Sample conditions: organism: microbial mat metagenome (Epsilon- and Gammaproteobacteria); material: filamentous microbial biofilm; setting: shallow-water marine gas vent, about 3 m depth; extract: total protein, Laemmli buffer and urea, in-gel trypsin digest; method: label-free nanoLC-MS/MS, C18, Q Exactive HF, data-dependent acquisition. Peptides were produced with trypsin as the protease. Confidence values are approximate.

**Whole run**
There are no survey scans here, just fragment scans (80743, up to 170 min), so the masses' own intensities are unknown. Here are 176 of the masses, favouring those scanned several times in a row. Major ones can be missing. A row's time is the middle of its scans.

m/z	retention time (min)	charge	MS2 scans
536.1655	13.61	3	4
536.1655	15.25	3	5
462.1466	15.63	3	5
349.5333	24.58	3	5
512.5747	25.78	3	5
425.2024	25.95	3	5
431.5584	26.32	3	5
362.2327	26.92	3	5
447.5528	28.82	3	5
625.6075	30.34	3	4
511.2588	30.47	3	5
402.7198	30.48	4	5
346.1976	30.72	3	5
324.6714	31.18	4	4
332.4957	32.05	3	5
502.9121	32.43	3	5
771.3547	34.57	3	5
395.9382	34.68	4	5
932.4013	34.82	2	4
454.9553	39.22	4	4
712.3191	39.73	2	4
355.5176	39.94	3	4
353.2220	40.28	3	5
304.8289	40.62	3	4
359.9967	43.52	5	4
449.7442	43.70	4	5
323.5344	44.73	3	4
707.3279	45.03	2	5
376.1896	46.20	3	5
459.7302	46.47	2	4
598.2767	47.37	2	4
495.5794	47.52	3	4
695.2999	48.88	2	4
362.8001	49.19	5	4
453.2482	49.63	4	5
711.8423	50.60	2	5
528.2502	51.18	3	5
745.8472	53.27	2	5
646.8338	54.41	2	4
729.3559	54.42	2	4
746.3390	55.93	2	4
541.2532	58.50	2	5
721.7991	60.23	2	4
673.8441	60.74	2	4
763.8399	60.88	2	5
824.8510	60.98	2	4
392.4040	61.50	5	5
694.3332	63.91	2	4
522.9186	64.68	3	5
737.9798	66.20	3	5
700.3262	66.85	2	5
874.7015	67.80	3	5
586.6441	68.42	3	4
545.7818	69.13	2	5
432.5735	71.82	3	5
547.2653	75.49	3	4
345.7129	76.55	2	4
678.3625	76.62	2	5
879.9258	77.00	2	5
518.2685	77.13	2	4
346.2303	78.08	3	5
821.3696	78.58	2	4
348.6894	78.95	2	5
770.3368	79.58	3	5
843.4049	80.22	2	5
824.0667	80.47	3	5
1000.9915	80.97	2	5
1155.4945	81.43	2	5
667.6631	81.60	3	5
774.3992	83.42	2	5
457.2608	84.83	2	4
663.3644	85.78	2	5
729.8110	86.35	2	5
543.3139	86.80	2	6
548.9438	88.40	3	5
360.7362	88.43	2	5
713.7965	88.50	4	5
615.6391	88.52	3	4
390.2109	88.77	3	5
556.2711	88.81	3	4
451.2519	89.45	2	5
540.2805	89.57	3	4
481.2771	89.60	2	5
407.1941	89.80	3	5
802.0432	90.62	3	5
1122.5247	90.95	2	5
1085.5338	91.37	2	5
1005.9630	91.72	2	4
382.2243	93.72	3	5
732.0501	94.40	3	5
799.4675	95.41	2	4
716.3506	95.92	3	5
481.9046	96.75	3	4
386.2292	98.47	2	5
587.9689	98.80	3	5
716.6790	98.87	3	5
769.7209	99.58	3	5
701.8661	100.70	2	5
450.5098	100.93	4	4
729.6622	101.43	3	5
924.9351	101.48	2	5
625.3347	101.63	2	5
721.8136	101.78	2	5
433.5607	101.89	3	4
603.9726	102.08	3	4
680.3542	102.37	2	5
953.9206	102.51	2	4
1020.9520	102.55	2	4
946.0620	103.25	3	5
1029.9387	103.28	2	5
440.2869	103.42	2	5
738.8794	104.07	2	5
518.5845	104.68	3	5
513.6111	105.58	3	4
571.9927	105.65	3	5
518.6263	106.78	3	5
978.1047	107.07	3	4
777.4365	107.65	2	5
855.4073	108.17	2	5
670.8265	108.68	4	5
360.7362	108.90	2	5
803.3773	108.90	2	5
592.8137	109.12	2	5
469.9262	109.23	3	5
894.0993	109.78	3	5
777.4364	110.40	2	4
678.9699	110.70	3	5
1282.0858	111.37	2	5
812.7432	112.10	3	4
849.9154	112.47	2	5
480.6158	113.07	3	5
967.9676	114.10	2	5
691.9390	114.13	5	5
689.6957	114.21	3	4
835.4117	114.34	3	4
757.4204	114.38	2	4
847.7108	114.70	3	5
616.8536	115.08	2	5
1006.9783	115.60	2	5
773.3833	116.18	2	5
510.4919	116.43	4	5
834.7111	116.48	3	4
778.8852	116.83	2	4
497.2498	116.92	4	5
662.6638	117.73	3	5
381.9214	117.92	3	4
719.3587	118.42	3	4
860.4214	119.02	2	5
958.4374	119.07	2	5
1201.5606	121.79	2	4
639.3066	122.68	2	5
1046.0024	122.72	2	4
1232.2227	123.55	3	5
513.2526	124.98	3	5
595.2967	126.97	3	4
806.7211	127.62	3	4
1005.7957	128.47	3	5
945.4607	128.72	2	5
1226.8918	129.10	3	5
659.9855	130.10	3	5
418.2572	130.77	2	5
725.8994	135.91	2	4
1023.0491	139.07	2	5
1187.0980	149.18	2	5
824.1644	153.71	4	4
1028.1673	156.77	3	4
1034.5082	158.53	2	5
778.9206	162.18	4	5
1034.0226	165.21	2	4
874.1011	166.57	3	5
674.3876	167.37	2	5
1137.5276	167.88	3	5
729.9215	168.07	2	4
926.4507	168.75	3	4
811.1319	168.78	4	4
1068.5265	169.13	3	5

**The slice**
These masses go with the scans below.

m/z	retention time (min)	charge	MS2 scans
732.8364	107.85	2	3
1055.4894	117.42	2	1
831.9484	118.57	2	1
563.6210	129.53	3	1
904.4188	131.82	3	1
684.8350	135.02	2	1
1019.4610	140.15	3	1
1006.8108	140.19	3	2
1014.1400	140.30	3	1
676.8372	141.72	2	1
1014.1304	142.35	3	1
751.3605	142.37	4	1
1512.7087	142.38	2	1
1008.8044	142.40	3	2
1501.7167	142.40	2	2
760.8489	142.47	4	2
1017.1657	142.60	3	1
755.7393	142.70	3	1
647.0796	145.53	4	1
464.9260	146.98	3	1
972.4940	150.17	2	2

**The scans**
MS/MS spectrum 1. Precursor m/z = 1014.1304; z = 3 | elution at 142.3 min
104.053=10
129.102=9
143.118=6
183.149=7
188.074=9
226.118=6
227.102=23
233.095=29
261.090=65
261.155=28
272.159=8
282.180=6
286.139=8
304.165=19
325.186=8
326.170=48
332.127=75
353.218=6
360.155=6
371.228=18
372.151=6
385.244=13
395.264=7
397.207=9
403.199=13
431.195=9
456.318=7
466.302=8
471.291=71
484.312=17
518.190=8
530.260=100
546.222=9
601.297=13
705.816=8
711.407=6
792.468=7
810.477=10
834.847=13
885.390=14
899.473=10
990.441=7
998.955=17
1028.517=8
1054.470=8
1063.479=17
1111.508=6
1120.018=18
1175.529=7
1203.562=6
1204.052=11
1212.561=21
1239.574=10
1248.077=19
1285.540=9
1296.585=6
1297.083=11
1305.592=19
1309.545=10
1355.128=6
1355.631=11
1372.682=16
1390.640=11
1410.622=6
Interpretation: MEAVDAGQIEGGLPFDGSSIENWQPINK plus a potassium ion in place of a proton (+37.956 Da), site not determined (90%)
What each peak is: {"104.053": "imm. M", "129.102": "y1-H2O+", "226.118": "internal-QP", "233.095": "a2+", "261.090": "b2+", "261.155": "y2+", "286.139": "internal-AVD", "325.186": "internal-PIN", "332.127": "b3+", "372.151": "internal-DAGQ", "403.199": "a4+", "431.195": "b4+", "471.291": "y4+", "546.222": "b5+", "885.390": "y15++", "899.473": "y7+", "990.441": "y18-NH3++", "998.955": "y18++", "1028.517": "y8+", "1054.470": "y19-H2O++", "1063.479": "y19++", "1111.508": "y20-NH3++", "1120.018": "y20++", "1175.529": "y21-NH3++", "1203.562": "y22-H2O++", "1204.052": "y22-NH3++", "1212.561": "y22++", "1239.574": "y23-NH3++", "1248.077": "y23++", "1296.585": "y24-H2O++", "1297.083": "y24-NH3++", "1305.592": "y24++", "1355.128": "y25++", "1355.631": "y25++ 13C", "1372.682": "y12+", "1390.640": "y26++"}

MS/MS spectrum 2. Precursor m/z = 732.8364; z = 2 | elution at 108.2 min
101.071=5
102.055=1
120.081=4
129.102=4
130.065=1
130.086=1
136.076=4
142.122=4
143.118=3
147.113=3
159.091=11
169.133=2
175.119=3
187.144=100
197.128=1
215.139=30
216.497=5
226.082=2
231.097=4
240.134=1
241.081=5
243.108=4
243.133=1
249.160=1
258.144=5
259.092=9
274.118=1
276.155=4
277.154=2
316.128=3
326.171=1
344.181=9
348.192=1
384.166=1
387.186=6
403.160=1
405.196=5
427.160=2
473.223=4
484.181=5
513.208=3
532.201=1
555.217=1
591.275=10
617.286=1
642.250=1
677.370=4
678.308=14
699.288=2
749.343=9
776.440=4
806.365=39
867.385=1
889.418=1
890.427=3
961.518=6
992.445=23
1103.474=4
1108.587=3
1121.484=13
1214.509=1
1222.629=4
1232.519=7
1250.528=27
Interpretation: TIEQ(+0.98)WGASWEEK (99%)
What each peak is: {"102.055": "imm. E", "129.102": "y1-H2O+", "130.086": "y1-NH3+", "147.113": "y1+", "159.091": "imm. W", "187.144": "a2+", "197.128": "b2-H2O+", "215.139": "b2+", "231.097": "internal-EQ(+0.98)-CO", "241.081": "internal-EQ(+0.98)-H2O", "243.133": "internal-IE", "258.144": "y2-H2O+", "259.092": "internal-EQ(+0.98)", "274.118": "internal-SW", "276.155": "y2+", "316.128": "internal-Q(+0.98)W", "326.171": "b3-H2O+", "344.181": "b3+", "387.186": "y3-H2O+", "403.160": "internal-SWE", "405.196": "y3+", "473.223": "b4+", "532.201": "internal-SWEE", "591.275": "y4+", "678.308": "y5+", "749.343": "y6+", "806.365": "y7+", "992.445": "y8+", "1103.474": "y9-H2O+", "1121.484": "y9+", "1232.519": "y10-H2O+", "1250.528": "y10+"}

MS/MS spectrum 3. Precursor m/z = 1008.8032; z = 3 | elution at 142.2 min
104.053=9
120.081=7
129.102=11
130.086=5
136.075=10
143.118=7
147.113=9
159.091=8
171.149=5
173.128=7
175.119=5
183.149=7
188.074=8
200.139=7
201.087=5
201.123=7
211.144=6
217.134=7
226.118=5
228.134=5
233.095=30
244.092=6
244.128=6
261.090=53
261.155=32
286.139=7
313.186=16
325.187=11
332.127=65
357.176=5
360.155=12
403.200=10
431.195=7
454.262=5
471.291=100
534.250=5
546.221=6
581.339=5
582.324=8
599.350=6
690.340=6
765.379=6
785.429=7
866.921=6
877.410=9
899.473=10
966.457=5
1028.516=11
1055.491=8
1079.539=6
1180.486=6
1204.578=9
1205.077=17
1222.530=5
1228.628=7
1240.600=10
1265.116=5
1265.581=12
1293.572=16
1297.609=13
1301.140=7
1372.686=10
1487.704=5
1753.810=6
Against scan 1, the neutral mass is about 15.98 Da lighter. Recurring here: that scan's b3+, b4+, b5+, y2+, y4+, y7+, y8+ and y12+. Moved by the same mass, divided by the ion's charge: that scan's y15++ to 877.410, y19++ to 1055.491, y22++ to 1204.578, y24++ to 1297.609.
Interpretation: MEAVDAGQIEGGLPFDGSSIENWQPINK, carrying a sodium ion in place of a proton (+21.982 Da) at an undetermined site (90%)
What each peak is: {"104.053": "imm. M", "120.081": "imm. F", "129.102": "y1-H2O+", "130.086": "y1-NH3+", "147.113": "y1+", "159.091": "imm. W", "173.128": "internal-SI-CO", "183.149": "internal-LP-CO", "200.139": "internal-IN-CO", "201.087": "internal-EA", "201.123": "internal-SI", "211.144": "internal-LP", "226.118": "internal-QP", "228.134": "internal-IN", "233.095": "a2+", "244.092": "internal-EN", "244.128": "y2-NH3+", "261.090": "b2+", "261.155": "y2+", "286.139": "internal-AVD", "325.187": "internal-PIN", "332.127": "b3+", "357.176": "internal-IEN", "403.200": "a4+", "431.195": "b4+", "454.262": "y4-NH3+", "471.291": "y4+", "546.221": "b5+", "582.324": "y5-NH3+", "599.350": "y5+", "785.429": "y6+", "877.410": "y15++", "899.473": "y7+", "1028.516": "y8+", "1055.491": "y19++", "1204.578": "y22++", "1205.077": "y22++ 13C", "1228.628": "y10+", "1297.609": "y24++", "1372.686": "y12+", "1753.810": "y15+"}

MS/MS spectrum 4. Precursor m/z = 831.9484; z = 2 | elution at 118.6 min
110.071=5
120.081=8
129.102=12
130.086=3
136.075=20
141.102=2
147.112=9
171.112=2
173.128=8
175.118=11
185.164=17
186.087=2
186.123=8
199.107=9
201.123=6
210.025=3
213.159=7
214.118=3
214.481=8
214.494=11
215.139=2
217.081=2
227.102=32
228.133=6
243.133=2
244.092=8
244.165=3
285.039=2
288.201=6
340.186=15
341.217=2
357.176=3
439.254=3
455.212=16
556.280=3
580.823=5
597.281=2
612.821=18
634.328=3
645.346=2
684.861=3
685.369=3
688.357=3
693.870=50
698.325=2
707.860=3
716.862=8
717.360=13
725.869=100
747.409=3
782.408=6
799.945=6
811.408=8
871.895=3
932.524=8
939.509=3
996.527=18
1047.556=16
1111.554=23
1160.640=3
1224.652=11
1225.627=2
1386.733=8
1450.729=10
Interpretation: VIPELDGKLTGMSFR (99%)
What each peak is: {"120.081": "imm. F", "175.118": "y1+", "185.164": "a2+", "186.123": "internal-GK", "199.107": "internal-PE-CO", "213.159": "b2+", "215.139": "internal-LT", "227.102": "internal-PE", "243.133": "internal-EL", "340.186": "internal-IPE", "439.254": "b4+", "455.212": "internal-PELD", "556.280": "y10++", "597.281": "y5+", "612.821": "y11++", "698.325": "y6+", "716.862": "y13-H2O++", "717.360": "y13-NH3++", "725.869": "y13++", "782.408": "y14++", "811.408": "y7+", "939.509": "y8+", "996.527": "y9+", "1111.554": "y10+", "1450.729": "y13+"}

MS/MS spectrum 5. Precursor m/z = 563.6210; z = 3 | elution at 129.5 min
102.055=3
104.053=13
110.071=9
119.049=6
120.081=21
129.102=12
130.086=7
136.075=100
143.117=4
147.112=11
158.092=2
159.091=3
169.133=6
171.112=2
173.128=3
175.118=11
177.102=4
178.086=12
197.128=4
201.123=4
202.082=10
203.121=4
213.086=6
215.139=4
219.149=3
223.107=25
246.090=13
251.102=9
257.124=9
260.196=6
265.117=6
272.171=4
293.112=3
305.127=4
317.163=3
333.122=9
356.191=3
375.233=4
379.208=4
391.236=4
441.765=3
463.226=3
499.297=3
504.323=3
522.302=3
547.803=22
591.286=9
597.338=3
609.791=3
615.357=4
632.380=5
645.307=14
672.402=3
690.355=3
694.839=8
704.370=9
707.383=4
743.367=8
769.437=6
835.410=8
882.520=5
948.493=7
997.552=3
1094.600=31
Interpretation: YSGGMVPDLHQIMLK (99%)
What each peak is: {"104.053": "imm. M", "110.071": "imm. H", "129.102": "y1-H2O+", "130.086": "y1-NH3+", "136.075": "imm. Y", "147.112": "y1+", "169.133": "internal-VP-CO", "197.128": "internal-VP", "202.082": "internal-SGG", "213.086": "internal-PD", "223.107": "a2+", "246.090": "internal-GGM", "251.102": "b2+", "260.196": "y2+", "333.122": "internal-SGGM", "379.208": "internal-LHQ", "391.236": "y3+", "441.765": "y7++", "463.226": "internal-PDLH", "504.323": "y4+", "547.803": "y9++", "591.286": "internal-PDLHQ", "597.338": "y10++", "615.357": "y5-NH3+", "632.380": "y5+", "704.370": "internal-PDLHQI", "769.437": "y6+", "882.520": "y7+", "997.552": "y8+", "1094.600": "y9+"}

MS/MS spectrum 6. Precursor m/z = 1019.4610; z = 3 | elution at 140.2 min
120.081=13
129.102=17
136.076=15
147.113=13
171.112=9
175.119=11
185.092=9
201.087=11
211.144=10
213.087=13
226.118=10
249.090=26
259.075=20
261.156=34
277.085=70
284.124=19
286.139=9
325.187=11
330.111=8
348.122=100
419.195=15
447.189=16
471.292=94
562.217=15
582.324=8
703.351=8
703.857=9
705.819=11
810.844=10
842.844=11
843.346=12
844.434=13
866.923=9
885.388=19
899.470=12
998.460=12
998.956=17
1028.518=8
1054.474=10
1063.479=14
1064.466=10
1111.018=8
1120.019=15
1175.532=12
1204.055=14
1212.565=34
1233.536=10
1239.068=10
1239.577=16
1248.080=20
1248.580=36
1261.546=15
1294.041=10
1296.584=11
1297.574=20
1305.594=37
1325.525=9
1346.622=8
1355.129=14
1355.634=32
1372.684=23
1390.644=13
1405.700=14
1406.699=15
Relative to scan 1, the neutral mass is about 15.99 Da heavier. The peaks in common include that scan's y18++, y19++, y20++, y22++, y23++, y24++, y25++ and y26++. Moved by the same mass: scan 1's b2+ to 277.085, b3+ to 348.122, b4+ to 447.189, b5+ to 562.217.
Interpretation: M(+15.99)EAVDAGQIEGGLPFDGSSIENWQPINK with a potassium ion in place of a proton (+37.956 Da); the site is not settled (90%)
What each peak is: {"120.081": "imm. F", "129.102": "y1-H2O+", "147.113": "y1+", "171.112": "internal-AV", "201.087": "internal-EA", "211.144": "internal-LP", "213.087": "b2-CH4SO+", "226.118": "internal-QP", "249.090": "a2+", "259.075": "b2-H2O+", "261.156": "y2+", "277.085": "b2+", "284.124": "b3-CH4SO+", "286.139": "internal-AVD", "325.187": "internal-PIN", "330.111": "b3-H2O+", "348.122": "b3+", "419.195": "a4+", "447.189": "b4+", "471.292": "y4+", "562.217": "b5+", "582.324": "y5-NH3+", "885.388": "y15++", "899.470": "y7+", "998.956": "y18++", "1028.518": "y8+", "1054.474": "y19-H2O++", "1063.479": "y19++", "1111.018": "y20-H2O++", "1120.019": "y20++", "1175.532": "y21-NH3++", "1204.055": "y22-NH3++", "1212.565": "y22++", "1239.068": "y23-H2O++", "1239.577": "y23-NH3++", "1248.080": "y23++", "1248.580": "y23++ 13C", "1296.584": "y24-H2O++", "1305.594": "y24++", "1346.622": "y25-NH3++", "1355.129": "y25++", "1355.634": "y25++ 13C", "1372.684": "y12+", "1390.644": "y26++"}

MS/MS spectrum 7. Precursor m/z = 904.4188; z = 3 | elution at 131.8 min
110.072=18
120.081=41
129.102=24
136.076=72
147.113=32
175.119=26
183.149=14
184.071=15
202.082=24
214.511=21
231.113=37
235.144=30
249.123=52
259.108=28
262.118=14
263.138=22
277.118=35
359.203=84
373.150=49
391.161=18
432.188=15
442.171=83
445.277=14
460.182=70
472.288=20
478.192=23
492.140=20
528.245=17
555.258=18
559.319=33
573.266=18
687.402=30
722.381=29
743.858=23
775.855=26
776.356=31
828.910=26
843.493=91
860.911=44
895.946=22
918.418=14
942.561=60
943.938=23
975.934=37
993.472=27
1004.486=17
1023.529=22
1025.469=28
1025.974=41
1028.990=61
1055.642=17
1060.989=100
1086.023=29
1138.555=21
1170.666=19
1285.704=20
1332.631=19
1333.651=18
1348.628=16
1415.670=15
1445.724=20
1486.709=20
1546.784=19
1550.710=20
Interpretation: EFNTIGVDDGIAM(+15.99)GHDGMLYSLPSR (90%); else EFNTIGVDDGIAMGH(+15.99)DGMLYSLPSR (5%)
The fragments leave the site open.
What each peak is, taking the likeliest candidate: {"110.072": "imm. H", "120.081": "imm. F", "136.076": "imm. Y", "175.119": "y1+", "249.123": "a2+", "259.108": "b2-H2O+", "277.118": "b2+", "359.203": "y3+", "373.150": "b3-H2O+", "391.161": "b3+", "472.288": "y4+", "559.319": "y5+", "722.381": "y6+", "743.858": "y14-CH4SO++", "775.855": "y14++", "776.356": "y14++ 13C", "828.910": "y16-CH4SO++", "860.911": "y16++", "918.418": "y17++", "943.938": "y18-CH4SO++", "975.934": "y18++", "993.472": "y19-CH4SO++", "1023.529": "y9+", "1025.469": "y19++", "1025.974": "y19++ 13C", "1138.555": "y10+", "1332.631": "y12+", "1415.670": "y13-CH4SO+", "1486.709": "y14-CH4SO+", "1550.710": "y14+"}

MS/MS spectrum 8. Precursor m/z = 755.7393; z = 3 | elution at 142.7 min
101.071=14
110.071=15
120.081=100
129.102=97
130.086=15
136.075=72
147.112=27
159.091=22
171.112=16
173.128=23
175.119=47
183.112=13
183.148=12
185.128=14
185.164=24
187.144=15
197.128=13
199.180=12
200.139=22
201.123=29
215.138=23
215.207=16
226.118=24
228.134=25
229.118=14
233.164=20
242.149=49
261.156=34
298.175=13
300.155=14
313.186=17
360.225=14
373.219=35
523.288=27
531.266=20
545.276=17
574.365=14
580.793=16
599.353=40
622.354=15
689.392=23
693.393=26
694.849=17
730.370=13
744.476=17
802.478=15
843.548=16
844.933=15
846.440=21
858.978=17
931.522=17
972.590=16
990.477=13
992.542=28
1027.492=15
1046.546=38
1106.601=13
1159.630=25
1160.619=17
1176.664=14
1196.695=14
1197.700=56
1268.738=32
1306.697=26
Interpretation: AKDYAPSIIFIDEIDTIGKR (99%)
What each peak is: {"120.081": "imm. F", "136.075": "imm. Y", "175.119": "y1+", "183.112": "b2-NH3+", "200.139": "b2+", "298.175": "internal-PSI", "574.365": "y5+", "689.392": "y6+", "802.478": "y7+", "846.440": "b8+", "858.978": "y15++", "931.522": "y8+", "1046.546": "y9+", "1159.630": "y10+", "1306.697": "y11+"}

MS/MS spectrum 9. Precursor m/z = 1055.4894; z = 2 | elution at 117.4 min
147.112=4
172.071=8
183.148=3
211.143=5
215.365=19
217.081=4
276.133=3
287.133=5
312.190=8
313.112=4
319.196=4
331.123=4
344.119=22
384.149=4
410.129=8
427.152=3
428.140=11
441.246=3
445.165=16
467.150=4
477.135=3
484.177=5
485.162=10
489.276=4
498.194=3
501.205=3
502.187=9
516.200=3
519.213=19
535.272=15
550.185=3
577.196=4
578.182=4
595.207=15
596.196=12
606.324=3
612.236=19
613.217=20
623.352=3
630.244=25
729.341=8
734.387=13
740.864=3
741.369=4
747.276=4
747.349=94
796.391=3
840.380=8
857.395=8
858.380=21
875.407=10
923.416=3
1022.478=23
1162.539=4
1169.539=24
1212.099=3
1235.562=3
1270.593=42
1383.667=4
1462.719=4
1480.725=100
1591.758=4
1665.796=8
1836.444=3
Interpretation: NGGDTGQPITFFQPDSETAK (99%)
What each peak is: {"147.112": "y1+", "172.071": "b2+", "183.148": "internal-PI-CO", "211.143": "internal-PI", "217.081": "internal-DT", "276.133": "internal-FQ", "287.133": "internal-TGQ", "312.190": "internal-PIT", "319.196": "y3+", "331.123": "internal-GGDT", "344.119": "b4+", "427.152": "b5-H2O+", "428.140": "b5-NH3+", "445.165": "b5+", "484.177": "b6-H2O+", "485.162": "b6-NH3+", "502.187": "b6+", "535.272": "y5+", "606.324": "internal-PITFF", "612.236": "b7-H2O+", "613.217": "b7-NH3+", "630.244": "b7+", "729.341": "y7-H2O+", "734.387": "internal-PITFFQ", "740.864": "y13++", "741.369": "y13++ 13C", "747.349": "y7+", "840.380": "b9+", "857.395": "y8-H2O+", "858.380": "y8-NH3+", "875.407": "y8+", "923.416": "b10-H2O+", "1022.478": "y9+", "1169.539": "y10+", "1235.562": "b12+", "1270.593": "y11+", "1383.667": "y12+", "1462.719": "y13-H2O+", "1480.725": "y13+", "1591.758": "y14-NH3+", "1665.796": "y15+"}

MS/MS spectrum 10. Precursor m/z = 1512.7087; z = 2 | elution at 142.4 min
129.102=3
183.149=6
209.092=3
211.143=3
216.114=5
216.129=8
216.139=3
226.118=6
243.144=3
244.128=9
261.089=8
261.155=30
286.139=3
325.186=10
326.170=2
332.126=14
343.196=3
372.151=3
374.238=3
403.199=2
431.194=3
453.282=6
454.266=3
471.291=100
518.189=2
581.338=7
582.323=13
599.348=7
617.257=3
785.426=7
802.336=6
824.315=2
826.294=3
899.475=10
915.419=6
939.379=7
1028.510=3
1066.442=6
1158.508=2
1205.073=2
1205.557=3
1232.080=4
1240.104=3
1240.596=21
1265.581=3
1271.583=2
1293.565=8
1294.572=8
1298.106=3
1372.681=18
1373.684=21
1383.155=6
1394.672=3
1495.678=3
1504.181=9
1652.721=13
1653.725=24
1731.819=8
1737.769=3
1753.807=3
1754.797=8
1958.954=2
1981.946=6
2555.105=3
The same neutral mass as scan 3, in a different charge state and at about the same time. A modification may sit on another residue here, which would move the fragments between the two sites. Recurring here: scan 3's b4+, y2+, y4+, y5+, y6+, y7+, y8+ and y12+.
Interpretation: MEAVDAGQIEGGLPFDGSSIENWQPINK with a sodium ion in place of a proton (+21.982 Da) (unlocalised) (90%)
What each peak is: {"129.102": "y1-H2O+", "183.149": "internal-LP-CO", "211.143": "internal-LP", "226.118": "internal-QP", "243.144": "y2-H2O+", "244.128": "y2-NH3+", "261.089": "b2+", "261.155": "y2+", "286.139": "internal-AVD", "325.186": "internal-PIN", "332.126": "b3+", "372.151": "internal-DAGQ", "374.238": "y3+", "403.199": "a4+", "431.194": "b4+", "453.282": "y4-H2O+", "454.266": "y4-NH3+", "471.291": "y4+", "582.323": "y5-NH3+", "599.348": "y5+", "617.257": "b6+", "785.426": "y6+", "802.336": "b8+", "899.475": "y7+", "915.419": "b9+", "1028.510": "y8+", "1066.442": "b10+", "1265.581": "a13+", "1293.565": "b13+", "1294.572": "b13+ 13C", "1372.681": "y12+", "1373.684": "y12+ 13C", "1504.181": "precursor-NH3++", "1652.721": "b16+", "1653.725": "b16+ 13C", "1731.819": "y15+", "1958.954": "y18+"}

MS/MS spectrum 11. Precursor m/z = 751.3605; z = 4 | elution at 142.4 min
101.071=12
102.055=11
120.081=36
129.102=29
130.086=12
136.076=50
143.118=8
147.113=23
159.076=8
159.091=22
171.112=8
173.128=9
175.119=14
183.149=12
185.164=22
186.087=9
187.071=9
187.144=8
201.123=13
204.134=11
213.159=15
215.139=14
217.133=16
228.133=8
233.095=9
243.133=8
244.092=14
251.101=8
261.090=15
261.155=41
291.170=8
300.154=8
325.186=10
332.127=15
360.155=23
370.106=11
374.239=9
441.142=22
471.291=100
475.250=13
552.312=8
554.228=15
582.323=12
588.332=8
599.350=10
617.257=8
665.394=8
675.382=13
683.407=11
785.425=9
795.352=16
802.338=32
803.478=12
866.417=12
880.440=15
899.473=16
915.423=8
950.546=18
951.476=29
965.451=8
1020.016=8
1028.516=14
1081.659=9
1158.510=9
Against scan 3, this peptide measures about 21.97 Da lighter. Recurring here: that scan's b3+, y1+, y2+, y4+, y5+, y6+, y7+ and y8+. Shifted by that mass, divided by the ion's charge: that scan's y15++ to 866.417.
Interpretation: MEAVDAGQIEGGLPFDGSSIENWQPINK (99%)
What each peak is: {"101.071": "imm. Q", "102.055": "imm. E", "120.081": "imm. F", "129.102": "y1-H2O+", "130.086": "y1-NH3+", "143.118": "internal-AV-CO", "147.113": "y1+", "159.076": "internal-DA-CO", "159.091": "imm. W", "171.112": "internal-AV", "173.128": "internal-SI-CO", "186.087": "internal-GQ", "187.071": "internal-DA", "201.123": "internal-SI", "215.139": "internal-IE-CO", "228.133": "internal-IN", "233.095": "a2+", "243.133": "internal-IE", "244.092": "internal-EN", "261.090": "b2+", "261.155": "y2+", "300.154": "internal-EAV", "325.186": "internal-PIN", "332.127": "b3+", "360.155": "internal-PFD", "374.239": "y3+", "471.291": "y4+", "582.323": "y5-NH3+", "599.350": "y5+", "617.257": "b6+", "785.425": "y6+", "802.338": "b8+", "866.417": "y15++", "899.473": "y7+", "915.423": "b9+", "951.476": "y17++", "1028.516": "y8+", "1158.510": "b12+"}

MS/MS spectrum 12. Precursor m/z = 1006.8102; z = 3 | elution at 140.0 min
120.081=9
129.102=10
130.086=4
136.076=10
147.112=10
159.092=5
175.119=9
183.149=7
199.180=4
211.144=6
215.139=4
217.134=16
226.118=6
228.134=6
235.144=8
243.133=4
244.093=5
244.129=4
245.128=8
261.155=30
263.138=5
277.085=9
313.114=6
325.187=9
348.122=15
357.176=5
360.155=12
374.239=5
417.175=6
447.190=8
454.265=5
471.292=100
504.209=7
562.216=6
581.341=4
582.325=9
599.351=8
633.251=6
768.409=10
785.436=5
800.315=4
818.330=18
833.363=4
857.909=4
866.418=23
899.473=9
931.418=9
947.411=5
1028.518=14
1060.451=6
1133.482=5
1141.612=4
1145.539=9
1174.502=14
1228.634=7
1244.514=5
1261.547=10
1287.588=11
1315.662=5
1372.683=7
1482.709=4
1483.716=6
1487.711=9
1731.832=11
Against scan 11, this peptide measures about 16.00 Da heavier. Recurring here: scan 11's y2+, y3+, y4+, y5+, y6+, y7+, y8+ and y15++. Shifted by that mass: that scan's b2+ to 277.085, b3+ to 348.122, b6+ to 633.251, b8+ to 818.330, b9+ to 931.418.
Interpretation: M(+15.99)EAVDAGQIEGGLPFDGSSIENWQPINK (99%)
What each peak is: {"120.081": "imm. F", "129.102": "y1-H2O+", "130.086": "y1-NH3+", "147.112": "y1+", "159.092": "imm. W", "183.149": "internal-LP-CO", "211.144": "internal-LP", "215.139": "internal-IE-CO", "217.134": "internal-PF-CO", "226.118": "internal-QP", "228.134": "internal-IN", "243.133": "internal-IE", "244.093": "internal-EN", "244.129": "y2-NH3+", "245.128": "internal-PF", "261.155": "y2+", "277.085": "b2+", "325.187": "internal-PIN", "348.122": "b3+", "357.176": "internal-IEN", "360.155": "internal-PFD", "374.239": "y3+", "417.175": "internal-PFDG", "447.190": "b4+", "454.265": "y4-NH3+", "471.292": "y4+", "504.209": "internal-PFDGS", "562.216": "b5+", "582.325": "y5-NH3+", "599.351": "y5+", "633.251": "b6+", "768.409": "y6-NH3+", "785.436": "y6+", "818.330": "b8+", "857.909": "y15-NH3++", "866.418": "y15++", "899.473": "y7+", "931.418": "b9+", "1028.518": "y8+", "1060.451": "b10+", "1174.502": "b12+", "1228.634": "y10+", "1287.588": "b13+", "1315.662": "y11+", "1372.683": "y12+", "1487.711": "y13+", "1731.832": "y15+"}

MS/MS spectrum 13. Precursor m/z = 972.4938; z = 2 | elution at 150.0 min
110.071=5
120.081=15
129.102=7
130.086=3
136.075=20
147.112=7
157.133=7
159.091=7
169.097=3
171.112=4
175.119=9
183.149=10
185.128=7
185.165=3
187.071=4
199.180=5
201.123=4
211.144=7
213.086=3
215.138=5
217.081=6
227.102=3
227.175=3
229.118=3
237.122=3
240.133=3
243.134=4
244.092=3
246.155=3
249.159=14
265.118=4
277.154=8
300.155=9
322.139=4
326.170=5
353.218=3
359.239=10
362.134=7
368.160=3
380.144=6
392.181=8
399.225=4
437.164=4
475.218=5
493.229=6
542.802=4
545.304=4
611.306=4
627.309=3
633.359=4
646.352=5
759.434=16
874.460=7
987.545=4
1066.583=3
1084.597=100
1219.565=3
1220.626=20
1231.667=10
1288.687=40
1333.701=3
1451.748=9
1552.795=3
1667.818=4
Interpretation: LYDTYGFPLDLTADIAR (99%)
What each peak is: {"120.081": "imm. F", "136.075": "imm. Y", "157.133": "internal-IA-CO", "175.119": "y1+", "183.149": "internal-PL-CO", "185.128": "internal-IA", "187.071": "internal-AD", "201.123": "internal-LD-CO", "211.144": "internal-PL", "215.138": "internal-LT", "217.081": "internal-DT", "229.118": "internal-LD", "237.122": "internal-TY-CO", "246.155": "y2+", "249.159": "a2+", "265.118": "internal-TY", "277.154": "b2+", "300.155": "internal-ADI", "322.139": "internal-TYG", "326.170": "internal-PLD", "359.239": "y3+", "362.134": "internal-YDT-H2O", "368.160": "internal-YGF", "380.144": "internal-YDT", "392.181": "b3+", "437.164": "internal-DTYG", "475.218": "b4-H2O+", "493.229": "b4+", "542.802": "y10++", "545.304": "y5+", "646.352": "y6+", "759.434": "y7+", "874.460": "y8+", "987.545": "y9+", "1066.583": "y10-H2O+", "1084.597": "y10+", "1231.667": "y11+", "1288.687": "y12+", "1451.748": "y13+", "1552.795": "y14+", "1667.818": "y15+"}

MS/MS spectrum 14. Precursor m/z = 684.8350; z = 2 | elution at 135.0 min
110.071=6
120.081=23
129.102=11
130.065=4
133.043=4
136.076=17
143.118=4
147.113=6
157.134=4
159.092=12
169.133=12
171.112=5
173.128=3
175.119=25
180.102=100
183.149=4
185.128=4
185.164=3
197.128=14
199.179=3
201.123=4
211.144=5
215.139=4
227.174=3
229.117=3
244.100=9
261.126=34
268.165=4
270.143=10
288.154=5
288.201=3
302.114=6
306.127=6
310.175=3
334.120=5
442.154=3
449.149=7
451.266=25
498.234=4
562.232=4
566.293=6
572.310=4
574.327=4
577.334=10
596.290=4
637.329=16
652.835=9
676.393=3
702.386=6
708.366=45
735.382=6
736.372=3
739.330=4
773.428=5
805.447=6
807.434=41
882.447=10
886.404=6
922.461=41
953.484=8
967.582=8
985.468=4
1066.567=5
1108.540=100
Interpretation: LM(+15.99)WDVAADYLR (99%)
What each peak is: {"136.076": "imm. Y", "143.118": "internal-VA-CO", "159.092": "imm. W", "171.112": "internal-VA", "175.119": "y1+", "197.128": "b2-CH4SO+", "261.126": "b2+", "288.201": "y2+", "302.114": "internal-WD", "306.127": "internal-M(+15.99)W-CO", "334.120": "internal-M(+15.99)W", "449.149": "internal-M(+15.99)WD", "451.266": "y3+", "498.234": "b4-CH4SO+", "562.232": "b4+", "566.293": "y4+", "637.329": "y5+", "652.835": "precursor-CH4SO++", "708.366": "y6+", "807.434": "y7+", "922.461": "y8+", "1108.540": "y9+"}

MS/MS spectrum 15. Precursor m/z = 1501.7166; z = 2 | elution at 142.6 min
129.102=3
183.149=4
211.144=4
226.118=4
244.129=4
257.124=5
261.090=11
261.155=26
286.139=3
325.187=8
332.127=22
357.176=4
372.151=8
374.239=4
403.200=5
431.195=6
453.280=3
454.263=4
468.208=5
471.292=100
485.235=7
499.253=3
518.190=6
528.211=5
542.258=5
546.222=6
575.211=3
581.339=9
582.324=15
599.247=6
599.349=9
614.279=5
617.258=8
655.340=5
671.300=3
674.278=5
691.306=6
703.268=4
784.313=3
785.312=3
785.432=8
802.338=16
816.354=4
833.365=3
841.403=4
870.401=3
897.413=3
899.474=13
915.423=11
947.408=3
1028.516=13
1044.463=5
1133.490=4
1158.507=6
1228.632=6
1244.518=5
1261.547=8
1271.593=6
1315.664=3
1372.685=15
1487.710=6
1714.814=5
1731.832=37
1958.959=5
Same neutral mass as scan 11, in a different charge state and at about the same time. The peaks in common include scan 11's b12+, y2+, y3+, y4+, y5+, y6+, y7+ and y8+.
Interpretation: MEAVDAGQIEGGLPFDGSSIENWQPINK (99%)
What each peak is: {"129.102": "y1-H2O+", "183.149": "internal-LP-CO", "211.144": "internal-LP", "226.118": "internal-QP", "244.129": "y2-NH3+", "257.124": "internal-AGQ", "261.090": "b2+", "261.155": "y2+", "286.139": "internal-AVD", "325.187": "internal-PIN", "332.127": "b3+", "357.176": "internal-IEN", "372.151": "internal-DAGQ", "374.239": "y3+", "403.200": "a4+", "431.195": "b4+", "453.280": "y4-H2O+", "454.263": "y4-NH3+", "471.292": "y4+", "528.211": "b5-H2O+", "546.222": "b5+", "582.324": "y5-NH3+", "599.247": "b6-H2O+", "599.349": "y5+", "617.258": "b6+", "674.278": "b7+", "785.312": "b8-NH3+", "785.432": "y6+", "802.338": "b8+", "897.413": "b9-H2O+", "899.474": "y7+", "915.423": "b9+", "1028.516": "y8+", "1044.463": "b10+", "1158.507": "b12+", "1228.632": "y10+", "1271.593": "b13+", "1315.664": "y11+", "1372.685": "y12+", "1487.710": "y13+", "1714.814": "y15-NH3+", "1731.832": "y15+", "1958.959": "y18+"}

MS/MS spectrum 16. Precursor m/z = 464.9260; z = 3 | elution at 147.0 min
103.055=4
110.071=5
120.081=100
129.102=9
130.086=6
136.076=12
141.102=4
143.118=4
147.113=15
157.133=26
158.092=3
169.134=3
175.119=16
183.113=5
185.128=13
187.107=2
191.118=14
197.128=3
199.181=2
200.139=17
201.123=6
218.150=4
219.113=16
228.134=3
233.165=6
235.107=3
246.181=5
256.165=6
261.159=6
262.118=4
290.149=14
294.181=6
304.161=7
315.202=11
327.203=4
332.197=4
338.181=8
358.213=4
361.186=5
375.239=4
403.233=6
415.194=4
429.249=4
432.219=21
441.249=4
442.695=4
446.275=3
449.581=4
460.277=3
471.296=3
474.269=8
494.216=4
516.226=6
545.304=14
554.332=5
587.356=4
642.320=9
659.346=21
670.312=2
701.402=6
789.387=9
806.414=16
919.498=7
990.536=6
Interpretation: no peptide assigned

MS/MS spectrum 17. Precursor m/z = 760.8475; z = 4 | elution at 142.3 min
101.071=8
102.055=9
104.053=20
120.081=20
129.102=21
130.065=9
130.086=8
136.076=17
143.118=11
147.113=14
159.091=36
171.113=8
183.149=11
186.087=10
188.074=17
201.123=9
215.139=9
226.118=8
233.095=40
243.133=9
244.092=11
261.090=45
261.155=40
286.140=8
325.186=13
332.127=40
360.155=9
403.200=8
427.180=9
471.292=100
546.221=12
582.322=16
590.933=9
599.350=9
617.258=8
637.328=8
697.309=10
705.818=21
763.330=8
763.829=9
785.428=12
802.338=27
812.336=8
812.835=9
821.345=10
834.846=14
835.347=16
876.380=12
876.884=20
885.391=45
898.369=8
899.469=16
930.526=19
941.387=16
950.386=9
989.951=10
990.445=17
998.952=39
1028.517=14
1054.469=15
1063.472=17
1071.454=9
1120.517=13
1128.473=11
Relative to scan 15, the neutral mass is about 37.94 Da heavier. Shared peaks include that scan's b6+, b8+, y2+, y4+, y5+, y6+, y7+ and y8+.
Interpretation: MEAVDAGQIEGGLPFDGSSIENWQPINK with a calcium ion in place of two protons (+37.947 Da) (unlocalised) (90%)
What each peak is: {"101.071": "imm. Q", "102.055": "imm. E", "104.053": "imm. M", "120.081": "imm. F", "129.102": "y1-H2O+", "130.086": "y1-NH3+", "143.118": "internal-AV-CO", "147.113": "y1+", "159.091": "imm. W", "171.113": "internal-AV", "186.087": "internal-GQ", "201.123": "internal-SI", "215.139": "internal-IE-CO", "226.118": "internal-QP", "233.095": "a2+", "243.133": "internal-IE", "244.092": "internal-EN", "261.090": "b2+", "261.155": "y2+", "286.140": "internal-AVD", "325.186": "internal-PIN", "332.127": "b3+", "471.292": "y4+", "546.221": "b5+", "582.322": "y5-NH3+", "599.350": "y5+", "617.258": "b6+", "763.330": "y13++", "763.829": "y13++ 13C", "785.428": "y6+", "802.338": "b8+", "876.380": "y15-H2O++", "876.884": "y15-NH3++", "885.391": "y15++", "899.469": "y7+", "989.951": "y18-H2O++", "990.445": "y18-NH3++", "998.952": "y18++", "1028.517": "y8+", "1054.469": "y19-H2O++", "1063.472": "y19++"}

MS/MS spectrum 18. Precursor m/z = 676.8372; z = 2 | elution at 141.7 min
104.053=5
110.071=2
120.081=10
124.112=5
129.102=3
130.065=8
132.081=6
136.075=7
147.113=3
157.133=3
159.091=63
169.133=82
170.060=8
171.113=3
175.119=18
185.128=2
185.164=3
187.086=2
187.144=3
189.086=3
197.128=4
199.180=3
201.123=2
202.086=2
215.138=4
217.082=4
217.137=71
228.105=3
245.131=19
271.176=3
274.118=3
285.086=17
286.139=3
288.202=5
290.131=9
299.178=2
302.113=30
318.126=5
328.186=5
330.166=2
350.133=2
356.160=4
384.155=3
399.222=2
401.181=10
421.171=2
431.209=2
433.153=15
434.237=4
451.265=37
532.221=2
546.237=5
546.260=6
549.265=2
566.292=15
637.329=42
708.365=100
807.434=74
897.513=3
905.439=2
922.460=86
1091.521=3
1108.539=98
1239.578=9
Relative to scan 14, this peptide measures about 16.00 Da lighter. Recurring here: that scan's y2+, y3+, y4+, y5+, y6+, y7+, y8+ and y9+. Shifted by that mass: that scan's b2+ to 245.131, b4+ to 546.237.
Interpretation: LMWDVAADYLR (99%)
What each peak is: {"104.053": "imm. M", "136.075": "imm. Y", "159.091": "imm. W", "171.113": "internal-VA", "175.119": "y1+", "217.137": "a2+", "245.131": "b2+", "271.176": "y2-NH3+", "274.118": "internal-WD-CO", "286.139": "internal-DVA", "288.202": "y2+", "290.131": "internal-MW-CO", "302.113": "internal-WD", "318.126": "internal-MW", "350.133": "internal-ADY", "401.181": "internal-WDV", "421.171": "internal-AADY", "431.209": "b3+", "433.153": "internal-MWD", "434.237": "y3-NH3+", "451.265": "y3+", "532.221": "internal-MWDV", "546.237": "b4+", "546.260": "y9-NH3++", "549.265": "y4-NH3+", "566.292": "y4+", "637.329": "y5+", "708.365": "y6+", "807.434": "y7+", "905.439": "y8-NH3+", "922.460": "y8+", "1091.521": "y9-NH3+", "1108.539": "y9+", "1239.578": "y10+"}

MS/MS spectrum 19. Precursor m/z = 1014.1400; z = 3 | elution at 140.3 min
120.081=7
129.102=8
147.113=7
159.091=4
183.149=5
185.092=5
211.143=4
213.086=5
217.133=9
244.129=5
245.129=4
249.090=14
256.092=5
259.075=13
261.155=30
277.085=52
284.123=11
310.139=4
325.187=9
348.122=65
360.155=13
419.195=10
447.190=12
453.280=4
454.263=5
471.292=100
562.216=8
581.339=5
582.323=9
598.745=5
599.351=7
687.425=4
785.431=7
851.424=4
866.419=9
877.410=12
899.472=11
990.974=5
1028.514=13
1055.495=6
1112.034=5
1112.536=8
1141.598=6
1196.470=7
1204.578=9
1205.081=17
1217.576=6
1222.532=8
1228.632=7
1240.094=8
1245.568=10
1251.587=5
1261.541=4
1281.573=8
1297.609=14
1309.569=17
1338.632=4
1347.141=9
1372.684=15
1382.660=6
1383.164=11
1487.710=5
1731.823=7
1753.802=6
Against scan 10, the neutral mass is about 16.00 Da heavier. Recurring here: scan 10's y2+, y4+, y5+, y6+, y7+, y8+, y12+ and y15+. Moved by the same mass: scan 10's b2+ to 277.085, b3+ to 348.122, b4+ to 447.190, b13+ to 1309.569.
Interpretation: M(+15.99)EAVDAGQIEGGLPFDGSSIENWQPINK and a sodium ion in place of a proton (+21.982 Da), position not fixed by the fragments (90%)
What each peak is: {"120.081": "imm. F", "129.102": "y1-H2O+", "147.113": "y1+", "159.091": "imm. W", "183.149": "internal-LP-CO", "211.143": "internal-LP", "213.086": "b2-CH4SO+", "217.133": "internal-PF-CO", "244.129": "y2-NH3+", "245.129": "internal-PF", "249.090": "a2+", "259.075": "b2-H2O+", "261.155": "y2+", "277.085": "b2+", "284.123": "b3-CH4SO+", "325.187": "internal-PIN", "348.122": "b3+", "360.155": "internal-PFD", "419.195": "a4+", "447.190": "b4+", "453.280": "y4-H2O+", "454.263": "y4-NH3+", "471.292": "y4+", "562.216": "b5+", "582.323": "y5-NH3+", "599.351": "y5+", "785.431": "y6+", "866.419": "y15++", "899.472": "y7+", "1028.514": "y8+", "1055.495": "y19++", "1112.034": "y20++", "1112.536": "y20++ 13C", "1141.598": "y9+", "1204.578": "y22++", "1205.081": "y22++ 13C", "1228.632": "y10+", "1240.094": "y23++", "1245.568": "b13-CH4SO+", "1281.573": "a13+", "1297.609": "y24++", "1309.569": "b13+", "1338.632": "y25-NH3++", "1347.141": "y25++", "1372.684": "y12+", "1382.660": "y26++", "1383.164": "y26++ 13C", "1487.710": "y13+", "1731.823": "y15+"}

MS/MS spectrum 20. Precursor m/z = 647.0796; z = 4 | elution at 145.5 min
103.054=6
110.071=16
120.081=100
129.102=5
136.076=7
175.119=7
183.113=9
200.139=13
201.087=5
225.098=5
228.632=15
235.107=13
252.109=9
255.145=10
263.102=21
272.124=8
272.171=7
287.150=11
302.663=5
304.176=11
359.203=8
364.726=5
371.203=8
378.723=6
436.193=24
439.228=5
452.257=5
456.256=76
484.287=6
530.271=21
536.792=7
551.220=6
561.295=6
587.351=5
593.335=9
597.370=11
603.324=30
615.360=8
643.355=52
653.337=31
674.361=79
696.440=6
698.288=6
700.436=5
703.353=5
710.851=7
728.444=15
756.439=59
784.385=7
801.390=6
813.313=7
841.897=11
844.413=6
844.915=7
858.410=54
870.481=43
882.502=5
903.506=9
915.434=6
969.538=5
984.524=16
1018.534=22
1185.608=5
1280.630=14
Interpretation: FRPELLFDFDP(+15.99)AHNPVAFPSPR (65%); else FRPELLFDFDPAH(+15.99)NPVAFPSPR (5%)
The fragments leave the site open.
What each peak is, taking the likeliest candidate: {"110.071": "imm. H", "120.081": "imm. F", "175.119": "y1+", "228.632": "y4++", "235.107": "internal-FD-CO", "252.109": "internal-HN", "255.145": "y2-NH3+", "263.102": "internal-FD", "272.171": "y2+", "287.150": "b2-NH3+", "304.176": "b2+", "359.203": "y3+", "378.723": "b6++", "436.193": "internal-P(+15.99)AHN", "439.228": "y4-NH3+", "452.257": "b7++", "456.256": "y4+", "530.271": "b4+", "561.295": "y10++", "603.324": "y5+", "615.360": "a5+", "643.355": "b5+", "653.337": "y12++", "674.361": "y6+", "710.851": "y13++", "728.444": "a6+", "756.439": "b6+", "784.385": "y14++", "801.390": "b13++", "841.897": "y15++", "858.410": "b14++", "870.481": "y8+", "903.506": "b7+", "915.434": "y16++", "984.524": "y9+", "1018.534": "b8+", "1280.630": "b10+"}

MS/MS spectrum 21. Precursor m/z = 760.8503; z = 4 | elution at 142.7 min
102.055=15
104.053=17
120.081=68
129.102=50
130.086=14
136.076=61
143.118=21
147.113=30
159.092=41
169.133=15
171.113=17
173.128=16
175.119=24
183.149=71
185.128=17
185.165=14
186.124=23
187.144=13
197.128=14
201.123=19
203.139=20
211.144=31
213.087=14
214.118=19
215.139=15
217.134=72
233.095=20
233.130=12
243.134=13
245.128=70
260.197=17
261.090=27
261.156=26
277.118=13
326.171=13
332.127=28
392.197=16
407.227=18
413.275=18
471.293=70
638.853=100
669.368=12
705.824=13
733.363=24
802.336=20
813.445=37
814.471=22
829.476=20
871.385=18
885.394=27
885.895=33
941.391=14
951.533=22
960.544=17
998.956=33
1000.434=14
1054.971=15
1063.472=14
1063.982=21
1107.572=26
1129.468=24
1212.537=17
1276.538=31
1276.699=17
Interpretation: MEAVDAGQIEGGLPFDGSSIENWQPINK with a potassium ion in place of a proton (+37.956 Da) (unlocalised) (40%)
What each peak is: {"102.055": "imm. E", "104.053": "imm. M", "120.081": "imm. F", "129.102": "y1-H2O+", "130.086": "y1-NH3+", "147.113": "y1+", "159.092": "imm. W", "233.095": "a2+", "261.090": "b2+", "261.156": "y2+", "332.127": "b3+", "471.293": "y4+", "802.336": "b8+", "885.394": "y15++", "885.895": "y15++ 13C", "998.956": "y18++", "1054.971": "y19-NH3++", "1063.472": "y19++", "1063.982": "y19++ 13C"}

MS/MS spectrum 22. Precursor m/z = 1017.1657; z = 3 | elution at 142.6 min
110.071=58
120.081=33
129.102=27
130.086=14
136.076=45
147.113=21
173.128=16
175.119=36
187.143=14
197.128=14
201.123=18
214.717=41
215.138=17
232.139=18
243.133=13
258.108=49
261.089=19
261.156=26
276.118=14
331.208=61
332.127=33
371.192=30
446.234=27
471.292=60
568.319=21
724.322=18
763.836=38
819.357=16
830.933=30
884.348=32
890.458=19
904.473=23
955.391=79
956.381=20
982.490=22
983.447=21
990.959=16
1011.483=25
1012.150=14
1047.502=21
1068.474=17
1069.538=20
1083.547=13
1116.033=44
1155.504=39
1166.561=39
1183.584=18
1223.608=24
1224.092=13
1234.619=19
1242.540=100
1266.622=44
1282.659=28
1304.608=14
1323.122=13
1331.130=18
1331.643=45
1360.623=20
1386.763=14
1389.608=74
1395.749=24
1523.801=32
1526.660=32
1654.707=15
Interpretation: GSTLESLTHLNVLEYFSSIAC(+57.02)YDDVGR at M+3 (85%)
What each peak is: {"110.071": "imm. H", "120.081": "imm. F", "136.076": "imm. Y", "175.119": "y1+", "232.139": "y2+", "331.208": "y3+", "446.234": "y4+", "724.322": "y6+", "884.348": "y7+", "955.391": "y8+", "1068.474": "y9+", "1155.504": "y10+", "1242.540": "y11+", "1389.608": "y12+"}

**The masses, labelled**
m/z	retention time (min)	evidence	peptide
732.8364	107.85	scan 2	TIEQ(+0.98)WGASWEEK
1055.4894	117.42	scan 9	NGGDTGQPITFFQPDSETAK
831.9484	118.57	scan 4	VIPELDGKLTGMSFR
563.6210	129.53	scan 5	YSGGMVPDLHQIMLK
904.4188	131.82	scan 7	EFNTIGVDDGIAM(+15.99)GHDGMLYSLPSR (site uncertain)
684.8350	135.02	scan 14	LM(+15.99)WDVAADYLR
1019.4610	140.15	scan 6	M(+15.99)EAVDAGQIEGGLPFDGSSIENWQPINK and a potassium ion in place of a proton (+37.956 Da), position not fixed by the fragments
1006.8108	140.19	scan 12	M(+15.99)EAVDAGQIEGGLPFDGSSIENWQPINK
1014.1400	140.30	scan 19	M(+15.99)EAVDAGQIEGGLPFDGSSIENWQPINK + a sodium ion in place of a proton (+21.982 Da) (site open)
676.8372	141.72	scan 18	LMWDVAADYLR
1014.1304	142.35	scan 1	MEAVDAGQIEGGLPFDGSSIENWQPINK, carrying a potassium ion in place of a proton (+37.956 Da) at an undetermined site
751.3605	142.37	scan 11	MEAVDAGQIEGGLPFDGSSIENWQPINK
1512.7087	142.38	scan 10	MEAVDAGQIEGGLPFDGSSIENWQPINK and a sodium ion in place of a proton (+21.982 Da), position not fixed by the fragments
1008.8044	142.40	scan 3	MEAVDAGQIEGGLPFDGSSIENWQPINK with a sodium ion in place of a proton (+21.982 Da) (unlocalised)
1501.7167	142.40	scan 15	MEAVDAGQIEGGLPFDGSSIENWQPINK
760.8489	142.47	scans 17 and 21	MEAVDAGQIEGGLPFDGSSIENWQPINK and a calcium ion in place of two protons (+37.947 Da), position not fixed by the fragments
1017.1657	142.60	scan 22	GSTLESLTHLNVLEYFSSIAC(+57.02)YDDVGR at M+3
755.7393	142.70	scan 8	AKDYAPSIIFIDEIDTIGKR
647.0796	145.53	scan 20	FRPELLFDFDP(+15.99)AHNPVAFPSPR (uncertain)
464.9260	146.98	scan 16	unknown
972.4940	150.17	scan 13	LYDTYGFPLDLTADIAR